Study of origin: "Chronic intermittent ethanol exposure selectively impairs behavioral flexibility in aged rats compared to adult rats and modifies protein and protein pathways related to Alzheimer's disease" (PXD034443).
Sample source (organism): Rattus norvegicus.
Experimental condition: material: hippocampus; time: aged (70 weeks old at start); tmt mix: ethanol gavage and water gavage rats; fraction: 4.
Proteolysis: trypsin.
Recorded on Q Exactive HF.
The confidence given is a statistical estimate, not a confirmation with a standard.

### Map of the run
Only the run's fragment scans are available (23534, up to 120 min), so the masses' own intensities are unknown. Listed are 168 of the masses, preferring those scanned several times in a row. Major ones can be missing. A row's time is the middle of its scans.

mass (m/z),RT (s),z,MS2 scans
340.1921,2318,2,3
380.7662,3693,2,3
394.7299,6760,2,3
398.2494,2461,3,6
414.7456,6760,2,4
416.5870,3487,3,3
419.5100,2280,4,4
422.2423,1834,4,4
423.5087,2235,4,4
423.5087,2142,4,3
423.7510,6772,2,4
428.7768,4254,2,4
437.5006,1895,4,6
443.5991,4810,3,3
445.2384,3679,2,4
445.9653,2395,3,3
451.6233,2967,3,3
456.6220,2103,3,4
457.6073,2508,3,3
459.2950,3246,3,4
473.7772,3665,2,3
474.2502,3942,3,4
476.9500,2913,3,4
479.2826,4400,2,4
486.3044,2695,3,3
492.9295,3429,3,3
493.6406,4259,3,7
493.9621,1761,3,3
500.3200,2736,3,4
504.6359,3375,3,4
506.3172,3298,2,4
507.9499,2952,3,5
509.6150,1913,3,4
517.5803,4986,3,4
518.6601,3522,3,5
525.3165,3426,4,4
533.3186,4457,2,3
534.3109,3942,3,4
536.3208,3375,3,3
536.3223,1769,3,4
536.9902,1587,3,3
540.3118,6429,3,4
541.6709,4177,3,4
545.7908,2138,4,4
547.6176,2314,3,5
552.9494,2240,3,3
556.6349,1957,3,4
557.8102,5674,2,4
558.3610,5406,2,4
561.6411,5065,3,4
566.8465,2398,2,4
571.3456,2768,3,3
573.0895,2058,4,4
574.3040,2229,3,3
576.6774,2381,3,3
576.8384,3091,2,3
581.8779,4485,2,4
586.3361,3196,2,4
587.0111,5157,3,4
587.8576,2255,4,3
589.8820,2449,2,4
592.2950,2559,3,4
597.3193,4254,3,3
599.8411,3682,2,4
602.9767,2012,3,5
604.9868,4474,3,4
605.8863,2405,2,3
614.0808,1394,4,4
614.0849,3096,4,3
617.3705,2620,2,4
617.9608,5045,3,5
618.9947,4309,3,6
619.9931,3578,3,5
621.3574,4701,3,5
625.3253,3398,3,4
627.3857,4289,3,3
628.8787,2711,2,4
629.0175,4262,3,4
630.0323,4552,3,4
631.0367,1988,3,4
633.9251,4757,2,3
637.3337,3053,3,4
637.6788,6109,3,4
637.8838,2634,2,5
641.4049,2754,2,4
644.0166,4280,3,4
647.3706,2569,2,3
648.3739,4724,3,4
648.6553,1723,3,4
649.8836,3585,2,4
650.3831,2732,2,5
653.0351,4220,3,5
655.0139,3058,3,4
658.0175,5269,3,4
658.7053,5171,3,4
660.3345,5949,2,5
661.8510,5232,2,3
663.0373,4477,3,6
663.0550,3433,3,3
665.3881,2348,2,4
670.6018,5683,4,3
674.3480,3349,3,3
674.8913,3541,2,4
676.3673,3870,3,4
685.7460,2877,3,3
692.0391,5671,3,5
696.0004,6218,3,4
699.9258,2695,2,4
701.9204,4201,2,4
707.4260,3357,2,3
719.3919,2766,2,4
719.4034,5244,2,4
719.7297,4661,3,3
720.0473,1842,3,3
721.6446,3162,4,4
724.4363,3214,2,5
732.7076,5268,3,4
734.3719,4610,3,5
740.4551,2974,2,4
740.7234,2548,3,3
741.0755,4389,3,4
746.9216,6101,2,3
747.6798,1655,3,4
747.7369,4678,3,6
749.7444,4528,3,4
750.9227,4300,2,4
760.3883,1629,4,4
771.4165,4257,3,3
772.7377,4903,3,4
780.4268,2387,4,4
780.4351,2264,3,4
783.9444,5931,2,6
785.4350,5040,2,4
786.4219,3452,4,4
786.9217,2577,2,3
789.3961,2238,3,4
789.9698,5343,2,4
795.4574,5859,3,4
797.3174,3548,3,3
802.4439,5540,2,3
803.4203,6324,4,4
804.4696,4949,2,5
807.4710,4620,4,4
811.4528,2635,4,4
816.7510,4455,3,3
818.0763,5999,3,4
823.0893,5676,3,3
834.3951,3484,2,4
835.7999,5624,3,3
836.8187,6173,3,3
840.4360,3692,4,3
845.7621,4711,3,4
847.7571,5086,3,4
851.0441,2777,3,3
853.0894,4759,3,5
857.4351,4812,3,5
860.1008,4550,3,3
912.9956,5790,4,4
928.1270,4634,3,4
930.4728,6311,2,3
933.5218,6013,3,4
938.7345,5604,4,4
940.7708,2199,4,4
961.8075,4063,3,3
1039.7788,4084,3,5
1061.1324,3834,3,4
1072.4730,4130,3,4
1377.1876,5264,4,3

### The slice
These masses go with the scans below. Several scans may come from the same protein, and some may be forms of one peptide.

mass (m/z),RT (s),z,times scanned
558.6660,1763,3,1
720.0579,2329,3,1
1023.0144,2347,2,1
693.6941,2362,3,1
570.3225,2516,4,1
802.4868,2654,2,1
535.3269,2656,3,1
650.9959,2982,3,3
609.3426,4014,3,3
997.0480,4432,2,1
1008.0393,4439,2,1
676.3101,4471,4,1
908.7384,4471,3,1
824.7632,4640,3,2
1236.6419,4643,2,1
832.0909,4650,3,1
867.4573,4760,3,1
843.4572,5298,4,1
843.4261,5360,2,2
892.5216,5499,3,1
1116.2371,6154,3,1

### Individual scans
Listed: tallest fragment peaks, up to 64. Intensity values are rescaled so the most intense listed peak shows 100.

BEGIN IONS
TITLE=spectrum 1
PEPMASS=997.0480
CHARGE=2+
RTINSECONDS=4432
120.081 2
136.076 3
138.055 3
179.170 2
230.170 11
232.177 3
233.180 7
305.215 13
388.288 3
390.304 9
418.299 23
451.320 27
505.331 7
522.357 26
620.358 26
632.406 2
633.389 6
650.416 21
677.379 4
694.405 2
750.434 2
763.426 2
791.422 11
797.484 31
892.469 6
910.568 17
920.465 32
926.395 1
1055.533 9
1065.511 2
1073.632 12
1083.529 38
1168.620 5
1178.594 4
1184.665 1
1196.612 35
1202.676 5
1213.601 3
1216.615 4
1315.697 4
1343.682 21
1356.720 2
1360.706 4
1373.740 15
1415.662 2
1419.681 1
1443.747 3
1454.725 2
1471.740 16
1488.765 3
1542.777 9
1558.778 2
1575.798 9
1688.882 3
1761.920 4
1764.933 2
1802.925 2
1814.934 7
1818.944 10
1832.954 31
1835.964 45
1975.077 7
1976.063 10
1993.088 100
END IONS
Best hit: (tmtpro)-LSDGNEYLFQAK(tmtpro)
How sure: very strong, 99%
From: Spectrin beta chain (Sptbn1, A6JQC5)
Marked peaks:
ion	m/z
imm F	120.081
imm Y	136.076
cleaved tag	305.215
a1	390.304
b1	418.299
y1	451.320
b2	505.331
y2	522.357
b3	620.358
y3-H2O	632.406
y3-NH3	633.389
y3	650.416
b4	677.379
a5	763.426
b5	791.422
y4	797.484
a6	892.469
y5	910.568
b6	920.465
a7	1055.533
b7-H2O	1065.511
y6	1073.632
b7	1083.529
a8	1168.620
b8-H2O	1178.594
y7-H2O	1184.665
b8	1196.612
y7	1202.676
b9	1343.682
y9-NH3	1356.720
y9	1373.740
a10	1443.747
b10-NH3	1454.725
b10	1471.740
y10	1488.765
b11	1542.777
y11-NH3	1558.778
y11	1575.798
parent	1993.088

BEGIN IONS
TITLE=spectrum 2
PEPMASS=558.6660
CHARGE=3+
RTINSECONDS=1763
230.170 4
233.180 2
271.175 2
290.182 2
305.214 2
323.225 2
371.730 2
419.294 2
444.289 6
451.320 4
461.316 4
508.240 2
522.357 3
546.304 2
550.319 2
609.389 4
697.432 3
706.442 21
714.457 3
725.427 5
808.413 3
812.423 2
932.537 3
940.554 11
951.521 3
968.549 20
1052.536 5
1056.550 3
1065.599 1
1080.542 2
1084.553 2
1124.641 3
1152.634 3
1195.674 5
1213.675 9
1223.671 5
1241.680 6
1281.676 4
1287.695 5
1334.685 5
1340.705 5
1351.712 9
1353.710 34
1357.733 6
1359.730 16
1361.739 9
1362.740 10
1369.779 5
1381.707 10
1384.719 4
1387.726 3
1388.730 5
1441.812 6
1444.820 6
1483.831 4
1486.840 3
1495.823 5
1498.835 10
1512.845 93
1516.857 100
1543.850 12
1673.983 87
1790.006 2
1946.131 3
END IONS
Best hit: (tmtpro)-RPPSPEPSAK(tmtpro)
How sure: very strong, 99%
From: Spectrin beta chain (Sptbn1, A6JQC5)
Marked peaks:
ion	m/z
b2-NH3 2+	271.175
cleaved tag	305.214
b4 2+	371.730
y1	451.320
b1	461.316
y2	522.357
y3	609.389
y4	706.442
b4-NH3	725.427
y6	932.537
a6	940.554
b6-NH3	951.521
b6	968.549
b7	1065.599
a8	1124.641
b8	1152.634
y9-H2O	1195.674
y9	1213.675
b9	1223.671
parent	1673.983

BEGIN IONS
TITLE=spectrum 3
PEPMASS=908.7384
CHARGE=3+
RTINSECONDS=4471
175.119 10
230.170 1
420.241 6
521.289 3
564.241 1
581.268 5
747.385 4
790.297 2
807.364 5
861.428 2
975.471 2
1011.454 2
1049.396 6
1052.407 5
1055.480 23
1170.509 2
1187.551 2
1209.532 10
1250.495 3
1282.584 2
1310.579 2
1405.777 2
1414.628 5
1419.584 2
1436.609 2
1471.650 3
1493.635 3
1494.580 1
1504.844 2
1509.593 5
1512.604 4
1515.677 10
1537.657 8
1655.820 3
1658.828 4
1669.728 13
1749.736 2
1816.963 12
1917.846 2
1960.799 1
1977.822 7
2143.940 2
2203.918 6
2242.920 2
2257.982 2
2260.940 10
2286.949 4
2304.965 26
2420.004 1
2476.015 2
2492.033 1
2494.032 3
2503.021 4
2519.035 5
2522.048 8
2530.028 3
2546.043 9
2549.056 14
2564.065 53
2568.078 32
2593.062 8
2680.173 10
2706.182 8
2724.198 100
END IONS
Best hit: (tmtpro)-DTPENNPDTPFDFTPENYER, carrying a sodium ion in place of a proton (+21.982 Da) at an undetermined site
How sure: strong, 90%
From: NADH dehydrogenase [ubiquinone] flavoprotein 2, mitochondrial (Ndufv2, P19234)
Marked peaks:
ion	m/z
y1	175.119
b1	420.241
b2	521.289
y4-NH3	564.241
y4	581.268
b4	747.385
y6	807.364
b5	861.428
b6	975.471
y8	1055.480
y9	1170.509
b8	1209.532
a9	1282.584
b9	1310.579
y11	1414.628
y12	1515.677
b12	1669.728
y14	1749.736
b14	1917.846
y16-NH3	1960.799
y16	1977.822
b16	2143.940
y18	2203.918
b17	2257.982
y19-H2O	2286.949
y19	2304.965
parent	2724.198

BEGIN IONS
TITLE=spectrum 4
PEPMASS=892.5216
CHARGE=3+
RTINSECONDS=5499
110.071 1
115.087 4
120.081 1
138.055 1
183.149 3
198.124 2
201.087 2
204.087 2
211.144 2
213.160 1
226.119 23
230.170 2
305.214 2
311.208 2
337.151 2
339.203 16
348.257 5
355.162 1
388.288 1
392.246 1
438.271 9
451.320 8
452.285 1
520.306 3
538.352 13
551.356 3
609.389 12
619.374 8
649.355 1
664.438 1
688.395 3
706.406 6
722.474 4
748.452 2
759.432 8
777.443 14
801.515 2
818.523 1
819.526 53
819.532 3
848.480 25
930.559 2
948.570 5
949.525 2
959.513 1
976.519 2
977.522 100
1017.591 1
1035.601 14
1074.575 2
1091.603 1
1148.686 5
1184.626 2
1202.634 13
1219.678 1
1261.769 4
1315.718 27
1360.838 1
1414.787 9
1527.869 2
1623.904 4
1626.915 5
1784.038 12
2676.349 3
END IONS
Best hit: (tmtpro)-SGAVSAAEPQLVLLSEPLASK(tmtpro)
How sure: very strong, 99%
From: Extracellular leucine-rich repeat and fibronectin type III domain containing 1 (Elfn1, D3ZZ44)
Marked peaks:
ion	m/z
int PL-CO	183.149
int PQ-CO	198.124
int AE	201.087
int PL	211.144
int LV	213.160
int PQ	226.119
cleaved tag	305.214
int EPQ-H2O	337.151
int PQL	339.203
int EPQ	355.162
b1	392.246
int PQLV	438.271
y1	451.320
b3	520.306
y2	538.352
int PQLVL	551.356
y3	609.389
b4	619.374
int PQLVLL	664.438
b5-H2O	688.395
b5	706.406
y4	722.474
b6-H2O	759.432
b6	777.443
y5-H2O	801.515
y5	819.526
b7	848.480
y6-H2O	930.559
y6	948.570
a8	949.525
b8-H2O	959.513
b8	977.522
y7-H2O	1017.591
y7	1035.601
b9	1074.575
y8	1148.686
b10-H2O	1184.626
b10	1202.634
y9	1261.769
b11	1315.718
y10	1360.838
b12	1414.787
b13	1527.869

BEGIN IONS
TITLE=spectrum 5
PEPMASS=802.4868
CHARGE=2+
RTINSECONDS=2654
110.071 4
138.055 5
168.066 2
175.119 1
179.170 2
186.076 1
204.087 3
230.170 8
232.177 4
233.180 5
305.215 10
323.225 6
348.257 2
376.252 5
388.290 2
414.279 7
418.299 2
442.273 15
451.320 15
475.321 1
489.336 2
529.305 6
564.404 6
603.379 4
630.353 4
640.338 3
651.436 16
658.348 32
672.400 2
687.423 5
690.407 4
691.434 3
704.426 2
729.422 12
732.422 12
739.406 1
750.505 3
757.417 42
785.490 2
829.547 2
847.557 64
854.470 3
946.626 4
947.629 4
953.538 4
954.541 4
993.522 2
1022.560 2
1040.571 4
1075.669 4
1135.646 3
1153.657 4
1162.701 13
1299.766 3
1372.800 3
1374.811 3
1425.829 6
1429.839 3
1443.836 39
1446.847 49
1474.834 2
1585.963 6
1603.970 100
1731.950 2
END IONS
Best hit: (tmtpro)-HSEVPVSLK(tmtpro)
How sure: very strong, 99%
From: Spectrin beta chain (Sptbn1, A6JQC5)
Marked peaks:
ion	m/z
imm H	110.071
cleaved tag	305.215
a1	414.279
b1	442.273
y1	451.320
b2	529.305
y2	564.404
a3	630.353
b3-H2O	640.338
y3	651.436
b3	658.348
a4	729.422
b4-H2O	739.406
y4	750.505
b4	757.417
y5-H2O	829.547
y5	847.557
b5	854.470
y6	946.626
y6 M+1	947.629
b6	953.538
b6 M+1	954.541
b7-H2O	1022.560
b7	1040.571
y7	1075.669
b8-H2O	1135.646
b8	1153.657
y8	1162.701
parent	1603.970

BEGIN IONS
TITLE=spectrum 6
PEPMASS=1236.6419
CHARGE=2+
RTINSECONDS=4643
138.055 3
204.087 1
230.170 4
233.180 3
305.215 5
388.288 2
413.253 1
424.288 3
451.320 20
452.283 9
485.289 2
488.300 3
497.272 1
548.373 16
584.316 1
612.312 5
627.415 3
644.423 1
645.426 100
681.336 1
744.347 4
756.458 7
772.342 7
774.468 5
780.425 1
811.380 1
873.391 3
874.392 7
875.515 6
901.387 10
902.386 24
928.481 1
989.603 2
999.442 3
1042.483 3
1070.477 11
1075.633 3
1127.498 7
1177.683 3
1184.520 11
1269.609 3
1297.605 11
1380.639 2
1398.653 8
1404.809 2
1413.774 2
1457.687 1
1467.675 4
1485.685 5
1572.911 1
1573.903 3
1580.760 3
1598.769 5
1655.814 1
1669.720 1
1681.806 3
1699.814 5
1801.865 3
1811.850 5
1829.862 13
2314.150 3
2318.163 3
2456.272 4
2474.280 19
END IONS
Best hit: (tmtpro)-FC(cam)C(cam)EPAGGLTSLTEPPK(tmtpro)
How sure: very strong, 99%
From: NADH dehydrogenase [ubiquinone] flavoprotein 2, mitochondrial (Ndufv2, P19234)
Marked peaks:
ion	m/z
cleaved tag	305.215
a1	424.288
y1	451.320
b1	452.283
int PAGGLT	497.272
y2	548.373
a2	584.316
b2	612.312
y3-H2O	627.415
y3	645.426
a3	744.347
y4-H2O	756.458
b3	772.342
y4	774.468
a4	873.391
y5	875.515
b4	901.387
y7	1075.633

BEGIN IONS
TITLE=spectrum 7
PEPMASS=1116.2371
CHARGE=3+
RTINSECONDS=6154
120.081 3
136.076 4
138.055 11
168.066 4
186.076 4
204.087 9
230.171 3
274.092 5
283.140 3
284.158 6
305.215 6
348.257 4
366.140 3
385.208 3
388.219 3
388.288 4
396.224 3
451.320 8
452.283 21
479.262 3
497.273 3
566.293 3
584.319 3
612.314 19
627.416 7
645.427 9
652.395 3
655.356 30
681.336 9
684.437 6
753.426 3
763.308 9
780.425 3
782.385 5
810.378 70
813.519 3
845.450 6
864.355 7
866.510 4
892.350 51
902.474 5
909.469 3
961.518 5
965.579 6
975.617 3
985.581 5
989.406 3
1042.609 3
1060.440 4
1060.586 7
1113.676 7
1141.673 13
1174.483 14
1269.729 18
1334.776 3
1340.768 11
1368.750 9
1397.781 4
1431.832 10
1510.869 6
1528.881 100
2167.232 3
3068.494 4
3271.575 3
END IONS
Best hit: (tmtpro)-FC(cam)C(triox)EPAGGLTSLTEPPK(tmtpro)GPGFGVQAGL
How sure: strong, 90%
From: NADH dehydrogenase [ubiquinone] flavoprotein 2, mitochondrial (Ndufv2, P19234)
Marked peaks:
ion	m/z
imm F	120.081
int PAGG	283.140
cleaved tag	305.215
y4	388.219
int PAGGL	396.224
b1	452.283
int PAGGLT	497.273
a2	584.319
b2	612.314
int PPK(tmtpro)	627.416
int PPK(tmtpro)G	684.437
b3	763.308
y9	845.450
a4	864.355
b4	892.350
y10	902.474
b5	989.406
b6	1060.440
b8	1174.483
y11	1334.776
y12	1431.832
y13	1528.881

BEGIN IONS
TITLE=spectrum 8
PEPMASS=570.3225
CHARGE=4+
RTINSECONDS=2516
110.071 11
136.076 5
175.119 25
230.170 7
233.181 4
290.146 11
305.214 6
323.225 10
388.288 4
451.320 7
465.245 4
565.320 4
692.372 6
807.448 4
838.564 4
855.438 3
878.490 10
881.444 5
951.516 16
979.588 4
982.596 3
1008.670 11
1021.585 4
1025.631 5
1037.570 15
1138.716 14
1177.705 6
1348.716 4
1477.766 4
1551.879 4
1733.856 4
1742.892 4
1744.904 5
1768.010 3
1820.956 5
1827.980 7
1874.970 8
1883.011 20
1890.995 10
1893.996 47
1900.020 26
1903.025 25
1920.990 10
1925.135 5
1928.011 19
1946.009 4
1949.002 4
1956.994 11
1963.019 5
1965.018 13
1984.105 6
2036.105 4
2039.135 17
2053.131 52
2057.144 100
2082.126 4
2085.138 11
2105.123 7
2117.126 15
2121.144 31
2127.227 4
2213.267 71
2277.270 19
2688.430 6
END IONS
Best hit: (tmtpro)-K(tmtpro)EM(ox)IDK(tmtpro)WEDR
How sure: strong, 90%
From: Spectrin beta chain (Sptbn1, A6JQC5)
Marked peaks:
ion	m/z
y1	175.119
y2	290.146
cleaved tag	305.214
a2	838.564
y5	1037.570
b5-CH4SO	1177.705
y8-CH4SO	1348.716
y9-CH4SO	1477.766
b8-CH4SO	1925.135

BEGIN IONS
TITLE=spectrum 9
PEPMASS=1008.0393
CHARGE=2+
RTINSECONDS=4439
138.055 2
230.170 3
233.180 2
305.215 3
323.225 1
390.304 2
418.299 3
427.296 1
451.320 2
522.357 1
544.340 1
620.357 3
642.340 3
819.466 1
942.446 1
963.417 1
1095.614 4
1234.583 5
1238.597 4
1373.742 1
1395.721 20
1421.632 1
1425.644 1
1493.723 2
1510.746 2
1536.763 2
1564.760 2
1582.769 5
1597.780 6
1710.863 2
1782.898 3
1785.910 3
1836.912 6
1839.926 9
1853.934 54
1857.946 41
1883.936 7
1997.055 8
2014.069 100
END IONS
Best hit: (tmtpro)-LSDGNEYLFQAK(tmtpro) with a sodium ion in place of a proton (+21.982 Da) (unlocalised)
How sure: weak, 40%
From: Spectrin beta chain (Sptbn1, A6JQC5), if the peptide is right
Marked peaks:
ion	m/z
cleaved tag	305.215
a1	390.304
b1	418.299
y1	451.320
y2	522.357
b3	620.357
b6	942.446
y9	1395.721
b10	1493.723
y10	1510.746
a11	1536.763
b11	1564.760
y11	1597.780

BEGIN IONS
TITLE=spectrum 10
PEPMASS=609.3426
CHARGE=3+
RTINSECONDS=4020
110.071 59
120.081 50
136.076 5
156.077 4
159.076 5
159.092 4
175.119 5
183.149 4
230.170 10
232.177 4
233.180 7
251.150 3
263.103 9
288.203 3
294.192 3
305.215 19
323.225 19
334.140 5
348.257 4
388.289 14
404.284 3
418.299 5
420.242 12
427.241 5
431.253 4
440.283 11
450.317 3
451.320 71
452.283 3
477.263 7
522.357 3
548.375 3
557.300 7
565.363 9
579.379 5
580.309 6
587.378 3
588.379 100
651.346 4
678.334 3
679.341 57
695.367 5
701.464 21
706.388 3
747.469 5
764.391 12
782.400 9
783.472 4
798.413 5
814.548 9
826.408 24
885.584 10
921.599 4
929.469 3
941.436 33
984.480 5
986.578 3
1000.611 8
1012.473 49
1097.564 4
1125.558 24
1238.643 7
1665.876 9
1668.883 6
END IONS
Best hit: (tmtpro)-DGMAFN(deam)ALIHK(tmtpro)
How sure: very strong, 99%
From: Spectrin beta chain (Sptbn1, A6JQC5)
Marked peaks:
ion	m/z
imm H	110.071
imm F	120.081
int IH	251.150
int FN(deam)	263.103
cleaved tag	305.215
int AFN(deam)	334.140
b1	420.242
y1	451.320
b2	477.263
a3	580.309
y2	588.379
a4	651.346
b4	679.341
y3	701.464
a5	798.413
y4	814.548
b5	826.408
y5	885.584
b6	941.436
a7	984.480
y6	1000.611
b7	1012.473
a8	1097.564
b8	1125.558
b9	1238.643

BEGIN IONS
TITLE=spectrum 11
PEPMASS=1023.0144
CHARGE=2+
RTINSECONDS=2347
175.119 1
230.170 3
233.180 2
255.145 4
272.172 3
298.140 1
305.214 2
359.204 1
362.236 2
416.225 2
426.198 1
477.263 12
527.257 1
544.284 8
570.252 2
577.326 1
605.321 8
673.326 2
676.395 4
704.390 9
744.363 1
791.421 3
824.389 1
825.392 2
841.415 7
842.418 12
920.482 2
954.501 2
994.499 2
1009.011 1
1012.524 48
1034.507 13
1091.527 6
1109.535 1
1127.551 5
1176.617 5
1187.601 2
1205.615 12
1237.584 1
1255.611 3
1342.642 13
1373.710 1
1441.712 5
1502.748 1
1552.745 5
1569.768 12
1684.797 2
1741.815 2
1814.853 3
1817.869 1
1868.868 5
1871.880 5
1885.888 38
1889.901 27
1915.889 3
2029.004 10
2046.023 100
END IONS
Best hit: (tmtpro)-GDQVSQN(deam)GLPAEQGSPR
How sure: very strong, 99%
From: Spectrin beta chain (Sptbn1, A6JQC5)
Marked peaks:
ion	m/z
y1	175.119
y2-NH3	255.145
y2	272.172
int PAE	298.140
cleaved tag	305.214
y3	359.204
b1	362.236
y4	416.225
int PAEQ	426.198
b2	477.263
y5-NH3	527.257
y5	544.284
int PAEQGS	570.252
a3	577.326
b3	605.321
y6	673.326
a4	676.395
b4	704.390
y7	744.363
b5	791.421
y8-NH3	824.389
y8	841.415
y9	954.501
y10-NH3	994.499
b7	1034.507
b8	1091.527
y12-NH3	1237.584

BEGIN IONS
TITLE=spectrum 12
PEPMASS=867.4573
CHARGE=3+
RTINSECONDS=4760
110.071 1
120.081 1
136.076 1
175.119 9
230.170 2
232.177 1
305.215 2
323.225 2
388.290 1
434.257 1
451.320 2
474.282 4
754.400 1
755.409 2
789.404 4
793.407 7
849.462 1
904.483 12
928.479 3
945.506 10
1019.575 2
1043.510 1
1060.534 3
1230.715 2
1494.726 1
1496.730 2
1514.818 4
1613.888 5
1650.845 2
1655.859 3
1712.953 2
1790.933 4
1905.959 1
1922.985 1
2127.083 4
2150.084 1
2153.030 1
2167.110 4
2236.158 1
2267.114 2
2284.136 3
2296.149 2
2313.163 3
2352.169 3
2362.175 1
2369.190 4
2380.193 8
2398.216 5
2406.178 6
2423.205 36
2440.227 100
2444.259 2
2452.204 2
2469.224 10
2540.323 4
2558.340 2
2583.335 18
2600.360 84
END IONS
Best hit: (tmtpro)-EMIDK(tmtpro)WEDRWEWLR
How sure: very strong, 99%
From: Spectrin beta chain (Sptbn1, A6JQC5)
Marked peaks:
ion	m/z
y1	175.119
cleaved tag	305.215
b1	434.257
y3	474.282
y5	789.404
b4	793.407
y10 2+	904.483
y6-NH3	928.479
y6	945.506
y7-NH3	1043.510
y7	1060.534
b8	1655.859
y10-NH3	1790.933
y11-NH3	1905.959
y11	1922.985
b11	2127.083
y13-NH3	2150.084
y13	2167.110
b12-NH3	2296.149
b12	2313.163
parent	2600.360

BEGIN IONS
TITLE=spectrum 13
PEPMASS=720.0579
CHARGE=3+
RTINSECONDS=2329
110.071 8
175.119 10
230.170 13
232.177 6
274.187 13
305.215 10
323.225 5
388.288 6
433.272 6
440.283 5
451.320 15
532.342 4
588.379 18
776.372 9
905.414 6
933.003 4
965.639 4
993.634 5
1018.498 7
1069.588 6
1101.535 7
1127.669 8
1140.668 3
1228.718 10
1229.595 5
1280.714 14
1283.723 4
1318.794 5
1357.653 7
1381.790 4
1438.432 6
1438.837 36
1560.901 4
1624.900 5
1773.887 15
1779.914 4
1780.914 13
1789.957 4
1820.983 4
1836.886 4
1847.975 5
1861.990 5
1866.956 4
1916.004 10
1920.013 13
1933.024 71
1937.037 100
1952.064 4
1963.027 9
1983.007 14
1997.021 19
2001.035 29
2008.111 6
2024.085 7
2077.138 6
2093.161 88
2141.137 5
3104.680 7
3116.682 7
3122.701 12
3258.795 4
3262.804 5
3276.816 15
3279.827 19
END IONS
Best hit: (tmtpro)-K(tmtpro)QQM(ox)LENQMEVR
How sure: strong, 90%
From: Spectrin beta chain (Sptbn1, A6JQC5)
Marked peaks:
ion	m/z
y1	175.119
y2	274.187
cleaved tag	305.215
y6	776.372
y7	905.414
a3	965.639
b3	993.634
y8	1018.498
y9-CH4SO	1101.535
b4	1140.668
y10-CH4SO	1229.595
b6-CH4SO	1318.794
y11-CH4SO	1357.653
b8-CH4SO	1560.901
b8	1624.900
b10-CH4SO	1820.983
b10-H2O	1866.956

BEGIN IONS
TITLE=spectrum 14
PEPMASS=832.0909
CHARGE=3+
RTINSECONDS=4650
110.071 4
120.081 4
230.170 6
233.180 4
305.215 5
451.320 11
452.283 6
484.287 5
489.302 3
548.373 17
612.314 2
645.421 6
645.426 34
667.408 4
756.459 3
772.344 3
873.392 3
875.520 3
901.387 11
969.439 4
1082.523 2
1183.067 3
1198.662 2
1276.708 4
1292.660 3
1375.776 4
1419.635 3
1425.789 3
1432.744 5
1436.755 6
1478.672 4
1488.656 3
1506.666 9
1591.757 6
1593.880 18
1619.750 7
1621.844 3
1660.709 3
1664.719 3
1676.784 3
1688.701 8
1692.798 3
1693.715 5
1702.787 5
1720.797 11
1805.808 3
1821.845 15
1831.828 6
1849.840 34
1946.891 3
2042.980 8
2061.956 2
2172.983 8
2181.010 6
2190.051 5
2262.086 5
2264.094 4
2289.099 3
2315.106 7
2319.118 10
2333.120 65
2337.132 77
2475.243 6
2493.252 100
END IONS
Best hit: none found

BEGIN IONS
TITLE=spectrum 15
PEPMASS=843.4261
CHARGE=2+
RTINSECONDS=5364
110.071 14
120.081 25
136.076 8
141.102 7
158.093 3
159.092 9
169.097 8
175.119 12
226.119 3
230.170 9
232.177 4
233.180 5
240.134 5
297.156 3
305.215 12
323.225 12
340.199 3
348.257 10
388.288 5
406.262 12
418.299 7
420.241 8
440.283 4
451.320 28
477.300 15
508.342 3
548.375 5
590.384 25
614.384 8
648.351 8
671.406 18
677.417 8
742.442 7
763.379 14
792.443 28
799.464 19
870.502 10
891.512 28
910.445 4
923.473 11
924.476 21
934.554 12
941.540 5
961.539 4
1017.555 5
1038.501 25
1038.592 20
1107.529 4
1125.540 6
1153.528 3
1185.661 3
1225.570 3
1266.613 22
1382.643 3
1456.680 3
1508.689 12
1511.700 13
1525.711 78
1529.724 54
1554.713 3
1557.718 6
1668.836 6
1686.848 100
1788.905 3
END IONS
Best hit: (tmtpro)-DLDDFQSWLSR
How sure: very strong, 99%
From: Spectrin beta chain (Sptbn1, A6JQC5)
Marked peaks:
ion	m/z
imm F	120.081
y1-NH3	158.093
imm W	159.092
y1	175.119
cleaved tag	305.215
b1	420.241
b3	648.351
b4	763.379
b5	910.445
y7	923.473
b6	1038.501
b7-H2O	1107.529
b7	1125.540
y9	1153.528
y10	1266.613

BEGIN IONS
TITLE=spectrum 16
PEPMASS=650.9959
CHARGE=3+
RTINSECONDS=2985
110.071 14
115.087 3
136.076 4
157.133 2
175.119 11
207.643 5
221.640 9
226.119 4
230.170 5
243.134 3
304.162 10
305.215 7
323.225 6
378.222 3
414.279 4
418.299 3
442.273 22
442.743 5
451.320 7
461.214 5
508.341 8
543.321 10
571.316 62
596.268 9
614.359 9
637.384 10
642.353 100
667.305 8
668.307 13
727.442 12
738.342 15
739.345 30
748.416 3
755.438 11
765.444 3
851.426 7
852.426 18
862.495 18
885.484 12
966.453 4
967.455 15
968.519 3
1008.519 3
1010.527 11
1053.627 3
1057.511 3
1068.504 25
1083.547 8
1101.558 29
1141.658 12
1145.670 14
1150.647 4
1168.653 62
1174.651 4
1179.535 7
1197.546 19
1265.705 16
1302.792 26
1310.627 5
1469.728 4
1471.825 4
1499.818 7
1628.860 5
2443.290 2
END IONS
Best hit: (tmtpro)-HEAIETDIAAYEER
How sure: very strong, 99%
From: Spectrin beta chain (Sptbn1, A6JQC5)
Marked peaks:
ion	m/z
imm H	110.071
imm Y	136.076
y1	175.119
b1 2+	221.640
int IE	243.134
y2	304.162
cleaved tag	305.215
b4 2+	378.222
a1	414.279
b1	442.273
b5 2+	442.743
a2	543.321
b2	571.316
y4	596.268
a3	614.359
b3	642.353
y5	667.305
a4	727.442
y6	738.342
b4	755.438
y7	851.426
y8	966.453

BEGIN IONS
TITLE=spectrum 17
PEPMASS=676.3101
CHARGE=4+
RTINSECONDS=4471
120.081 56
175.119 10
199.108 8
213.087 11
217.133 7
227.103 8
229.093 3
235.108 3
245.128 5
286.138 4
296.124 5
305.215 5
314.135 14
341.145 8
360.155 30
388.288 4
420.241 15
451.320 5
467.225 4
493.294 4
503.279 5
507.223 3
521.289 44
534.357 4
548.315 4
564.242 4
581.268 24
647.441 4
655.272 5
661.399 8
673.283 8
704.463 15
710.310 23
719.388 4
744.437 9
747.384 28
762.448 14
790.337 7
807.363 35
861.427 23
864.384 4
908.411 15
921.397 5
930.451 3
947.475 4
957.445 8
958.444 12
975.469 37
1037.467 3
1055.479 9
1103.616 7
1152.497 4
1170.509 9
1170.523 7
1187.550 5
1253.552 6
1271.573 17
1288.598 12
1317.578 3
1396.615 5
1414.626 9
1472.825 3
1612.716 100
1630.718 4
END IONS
Against scan 3, the neutral mass is about 21.98 Da lighter. Shared peaks include scan 3's b5, b6, y1, y4, y6, y8, y9 and y11. Moved by the same mass: scan 3's b8 to 1187.550, b9 to 1288.598.
Best hit: (tmtpro)-DTPENNPDTPFDFTPENYER
How sure: very strong, 99%
From: NADH dehydrogenase [ubiquinone] flavoprotein 2, mitochondrial (Ndufv2, P19234)
Marked peaks:
ion	m/z
imm F	120.081
y1	175.119
int TP	199.108
int PD	213.087
int PF-CO	217.133
int PE	227.103
int NN	229.093
int PF	245.128
int PDT-H2O	296.124
cleaved tag	305.215
int PDT	314.135
int PEN	341.145
int PFD	360.155
b1	420.241
y3	467.225
a2	493.294
b2-H2O	503.279
int PFDF	507.223
b2	521.289
y4-NH3	564.242
y4	581.268
int PDTPFD	673.283
y5	710.310
a4	719.388
b4	747.384
y6-NH3	790.337
y6	807.363
b5	861.427
y14 2+	864.384
y7	908.411
y15 2+	921.397
a6	947.475
b6-NH3	958.444
b6	975.469
y8-H2O	1037.467
y8	1055.479
y9-H2O	1152.497
y9	1170.509
b8-NH3	1170.523
b8	1187.550
b9-NH3	1271.573
b9	1288.598
y10	1317.578
y11-H2O	1396.615
y11	1414.626

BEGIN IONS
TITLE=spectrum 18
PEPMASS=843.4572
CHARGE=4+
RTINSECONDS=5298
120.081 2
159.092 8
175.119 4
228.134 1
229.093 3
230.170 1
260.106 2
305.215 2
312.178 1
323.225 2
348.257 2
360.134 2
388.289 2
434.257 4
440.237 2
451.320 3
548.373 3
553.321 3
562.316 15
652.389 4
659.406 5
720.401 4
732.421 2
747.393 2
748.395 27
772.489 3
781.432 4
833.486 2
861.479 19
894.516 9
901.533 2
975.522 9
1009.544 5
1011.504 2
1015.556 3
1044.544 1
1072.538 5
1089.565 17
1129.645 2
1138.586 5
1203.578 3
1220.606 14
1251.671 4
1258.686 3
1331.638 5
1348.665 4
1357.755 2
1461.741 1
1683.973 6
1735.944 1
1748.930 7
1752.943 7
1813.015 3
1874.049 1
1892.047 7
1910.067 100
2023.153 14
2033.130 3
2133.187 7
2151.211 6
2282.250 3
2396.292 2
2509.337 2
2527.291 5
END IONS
Best hit: (tmtpro)-EQWLNNMQIPEK(tmtpro)LEDLEVIQHR
How sure: very strong, 99%
From: Spectrin beta chain (Sptbn1, A6JQC5)
Marked peaks:
ion	m/z
imm W	159.092
y1	175.119
int LN	228.134
int NN	229.093
int MQ	260.106
cleaved tag	305.215
y2	312.178
int NNM	360.134
b1	434.257
y3	440.237
y4	553.321
b2	562.316
y5	652.389
int PEK(tmtpro)	659.406
a3	720.401
b3	748.395
int IPEK(tmtpro)	772.489
y6	781.432
y11-H2O 2+	833.486
b4	861.479
y7	894.516
int PEK(tmtpro)LE	901.533
b5	975.522
y8	1009.544
b6-NH3	1072.538
b6	1089.565
y9	1138.586
b7-NH3	1203.578
b7	1220.606
y10	1251.671
b8-NH3	1331.638
b8	1348.665
b9	1461.741
y11	1683.973
y12	1813.015
y13-H2O	1892.047
y13	1910.067
y14	2023.153
y15-H2O	2133.187
y15	2151.211
y16	2282.250
y17	2396.292

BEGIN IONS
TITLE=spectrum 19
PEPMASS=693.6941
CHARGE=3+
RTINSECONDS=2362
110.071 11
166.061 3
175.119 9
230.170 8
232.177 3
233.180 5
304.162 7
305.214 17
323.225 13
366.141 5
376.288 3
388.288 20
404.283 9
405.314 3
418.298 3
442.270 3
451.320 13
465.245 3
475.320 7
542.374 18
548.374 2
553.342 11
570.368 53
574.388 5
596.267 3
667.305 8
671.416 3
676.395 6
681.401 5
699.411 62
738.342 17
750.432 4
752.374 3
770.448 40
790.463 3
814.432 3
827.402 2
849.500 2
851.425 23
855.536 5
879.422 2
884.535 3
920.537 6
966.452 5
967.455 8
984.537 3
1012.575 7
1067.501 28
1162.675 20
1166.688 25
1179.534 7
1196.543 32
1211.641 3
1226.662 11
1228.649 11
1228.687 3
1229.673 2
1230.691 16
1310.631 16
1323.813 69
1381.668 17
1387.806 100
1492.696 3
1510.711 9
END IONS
Compared with scan 16, the neutral mass is about 128.09 Da heavier. The peaks in common include that scan's y1, y2, y4, y5, y6, y7 and y8. Shifted by that mass, divided by the ion's charge: scan 16's b1 to 570.368 (b2 here), b2 to 699.411 (b3 here), b3 to 770.448 (b4 here), b4 2+ to 442.270 (b5 2+ here).
Best hit: K(tmtpro)HEAIETDIAAYEER
How sure: very strong, 99%
From: Spectrin beta chain (Sptbn1, A6JQC5)
Marked peaks:
ion	m/z
imm H	110.071
y1	175.119
y2	304.162
cleaved tag	305.214
a1	405.314
b5 2+	442.270
a2	542.374
b2-NH3	553.342
b2	570.368
y4	596.267
y5	667.305
a3	671.416
b3-H2O	681.401
b3	699.411
y6	738.342
b4	770.448
y7	851.425
y8	966.452
b6	1012.575
y9	1067.501
y10	1196.543
b8	1228.649

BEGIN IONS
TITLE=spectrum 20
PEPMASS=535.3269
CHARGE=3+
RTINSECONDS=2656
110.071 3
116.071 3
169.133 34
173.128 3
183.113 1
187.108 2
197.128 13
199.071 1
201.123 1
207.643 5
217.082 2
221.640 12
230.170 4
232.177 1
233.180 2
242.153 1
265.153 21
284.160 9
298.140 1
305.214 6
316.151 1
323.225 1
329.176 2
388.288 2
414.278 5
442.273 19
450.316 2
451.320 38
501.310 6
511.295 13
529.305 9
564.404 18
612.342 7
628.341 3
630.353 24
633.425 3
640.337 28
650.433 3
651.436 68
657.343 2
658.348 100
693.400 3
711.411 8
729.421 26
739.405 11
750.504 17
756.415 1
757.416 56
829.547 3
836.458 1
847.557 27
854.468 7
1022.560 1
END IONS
The same neutral mass as scan 5, in a different charge state and at about the same time. Shared peaks include that scan's b3, b4, b5, y1, y2, y3, y4 and y5.
Best hit: (tmtpro)-HSEVPVSLK(tmtpro)
How sure: very strong, 99%
From: Spectrin beta chain (Sptbn1, A6JQC5)
Marked peaks:
ion	m/z
imm H	110.071
int VP-CO	169.133
int SL-CO	173.128
int SL-H2O	183.113
int VS	187.108
int VP	197.128
int SE-H2O	199.071
int SL	201.123
int SE	217.082
b1 2+	221.640
b2 2+	265.153
int PVS	284.160
int SEV-H2O	298.140
cleaved tag	305.214
int SEV	316.151
a1	414.278
b1	442.273
y1	451.320
a2	501.310
b2-H2O	511.295
b2	529.305
y2	564.404
a3	630.353
y3-H2O	633.425
b3-H2O	640.337
y3	651.436
b3	658.348
a4	729.421
b4-H2O	739.405
y4	750.504
b4	757.416
y5-H2O	829.547
b5-H2O	836.458
y5	847.557
b5	854.468
b7-H2O	1022.560

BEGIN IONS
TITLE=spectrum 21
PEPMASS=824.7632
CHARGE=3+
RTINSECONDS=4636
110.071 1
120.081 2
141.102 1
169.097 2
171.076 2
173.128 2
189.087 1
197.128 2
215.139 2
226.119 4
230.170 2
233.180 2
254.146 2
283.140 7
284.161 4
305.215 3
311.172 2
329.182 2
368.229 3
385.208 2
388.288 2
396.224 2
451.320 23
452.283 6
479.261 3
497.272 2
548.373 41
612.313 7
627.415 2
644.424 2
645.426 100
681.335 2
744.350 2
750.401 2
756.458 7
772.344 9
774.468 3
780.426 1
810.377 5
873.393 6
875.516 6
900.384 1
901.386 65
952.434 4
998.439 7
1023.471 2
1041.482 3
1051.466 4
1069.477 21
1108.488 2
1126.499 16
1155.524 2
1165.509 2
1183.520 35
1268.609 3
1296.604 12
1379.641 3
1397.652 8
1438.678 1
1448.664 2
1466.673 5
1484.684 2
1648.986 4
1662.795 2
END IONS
Same neutral mass as scan 6, at another charge and at about the same time. Recurring here: that scan's b2, b3, b4, y1, y2, y3, y4 and y5.
Best hit: (tmtpro)-FC(cam)C(cam)EPAGGLTSLTEPPK(tmtpro)
How sure: very strong, 99%
From: NADH dehydrogenase [ubiquinone] flavoprotein 2, mitochondrial (Ndufv2, P19234)
Marked peaks:
ion	m/z
imm F	120.081
int PA-CO	141.102
int PA	169.097
int TS-H2O	171.076
int TS	189.087
int LT-H2O	197.128
int LT	215.139
int PAG	226.119
int PAGG	283.140
cleaved tag	305.215
int GGLT	329.182
int PAGGL	396.224
y1	451.320
b1	452.283
int PAGGLT	497.272
y2	548.373
b2	612.313
y3-H2O	627.415
y3	645.426
a3	744.350
y4-H2O	756.458
b3	772.344
y4	774.468
a4	873.393
y5	875.516
b4	901.386
b5	998.439
a6	1041.482
b6-H2O	1051.466
b6	1069.477
b7-H2O	1108.488
b7	1126.499
a8	1155.524
b8-H2O	1165.509
b8	1183.520
a9	1268.609
b9	1296.604
b10-H2O	1379.641
b10	1397.652
b11-H2O	1466.673
b11	1484.684

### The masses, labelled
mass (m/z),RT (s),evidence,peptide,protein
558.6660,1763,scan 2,(tmtpro)-RPPSPEPSAK(tmtpro),Sptbn1
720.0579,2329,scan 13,(tmtpro)-K(tmtpro)QQM(ox)LENQMEVR,Sptbn1
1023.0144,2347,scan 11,(tmtpro)-GDQVSQN(deam)GLPAEQGSPR,Sptbn1
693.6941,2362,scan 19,K(tmtpro)HEAIETDIAAYEER,Sptbn1
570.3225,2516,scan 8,(tmtpro)-K(tmtpro)EM(ox)IDK(tmtpro)WEDR,Sptbn1
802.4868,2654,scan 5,(tmtpro)-HSEVPVSLK(tmtpro),Sptbn1
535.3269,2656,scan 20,(tmtpro)-HSEVPVSLK(tmtpro),Sptbn1
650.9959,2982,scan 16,(tmtpro)-HEAIETDIAAYEER,Sptbn1
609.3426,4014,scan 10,(tmtpro)-DGMAFN(deam)ALIHK(tmtpro),Sptbn1
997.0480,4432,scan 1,(tmtpro)-LSDGNEYLFQAK(tmtpro),Sptbn1
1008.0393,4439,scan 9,"(tmtpro)-LSDGNEYLFQAK(tmtpro), carrying a sodium ion in place of a proton (+21.982 Da) at an undetermined site (only a guess)","Sptbn1, if the peptide is right"
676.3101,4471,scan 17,(tmtpro)-DTPENNPDTPFDFTPENYER,Ndufv2
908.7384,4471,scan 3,(tmtpro)-DTPENNPDTPFDFTPENYER with a sodium ion in place of a proton (+21.982 Da); the site is not settled,Ndufv2
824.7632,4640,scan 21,(tmtpro)-FC(cam)C(cam)EPAGGLTSLTEPPK(tmtpro),Ndufv2
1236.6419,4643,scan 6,(tmtpro)-FC(cam)C(cam)EPAGGLTSLTEPPK(tmtpro),Ndufv2
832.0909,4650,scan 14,unassigned,-
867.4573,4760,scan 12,(tmtpro)-EMIDK(tmtpro)WEDRWEWLR,Sptbn1
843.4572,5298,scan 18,(tmtpro)-EQWLNNMQIPEK(tmtpro)LEDLEVIQHR,Sptbn1
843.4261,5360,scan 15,(tmtpro)-DLDDFQSWLSR,Sptbn1
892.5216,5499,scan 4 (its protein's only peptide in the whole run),(tmtpro)-SGAVSAAEPQLVLLSEPLASK(tmtpro),Elfn1 (rests on one peptide)
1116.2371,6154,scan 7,(tmtpro)-FC(cam)C(triox)EPAGGLTSLTEPPK(tmtpro)GPGFGVQAGL,Ndufv2

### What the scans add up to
- Scans 1, 2, 5, 8, 10, 11, 12, 13, 15, 16, 18, 19 and 20: 12 peptides of Spectrin beta chain (Sptbn1, A6JQC5). These scans cover residues 204-214, 463-477, 869-890, 1070-1080, 1421-1432, 2000-2014, 2099-2108, 2123-2139, 2249-2257 and 2278-2289 of its 2363 residues. Scan 9 may belong here too.
- Scans 3, 6, 7, 17 and 21: 3 peptides of NADH dehydrogenase [ubiquinone] flavoprotein 2, mitochondrial (Ndufv2, P19234). These scans cover residues 42-61 and 222-248 of its 248 residues.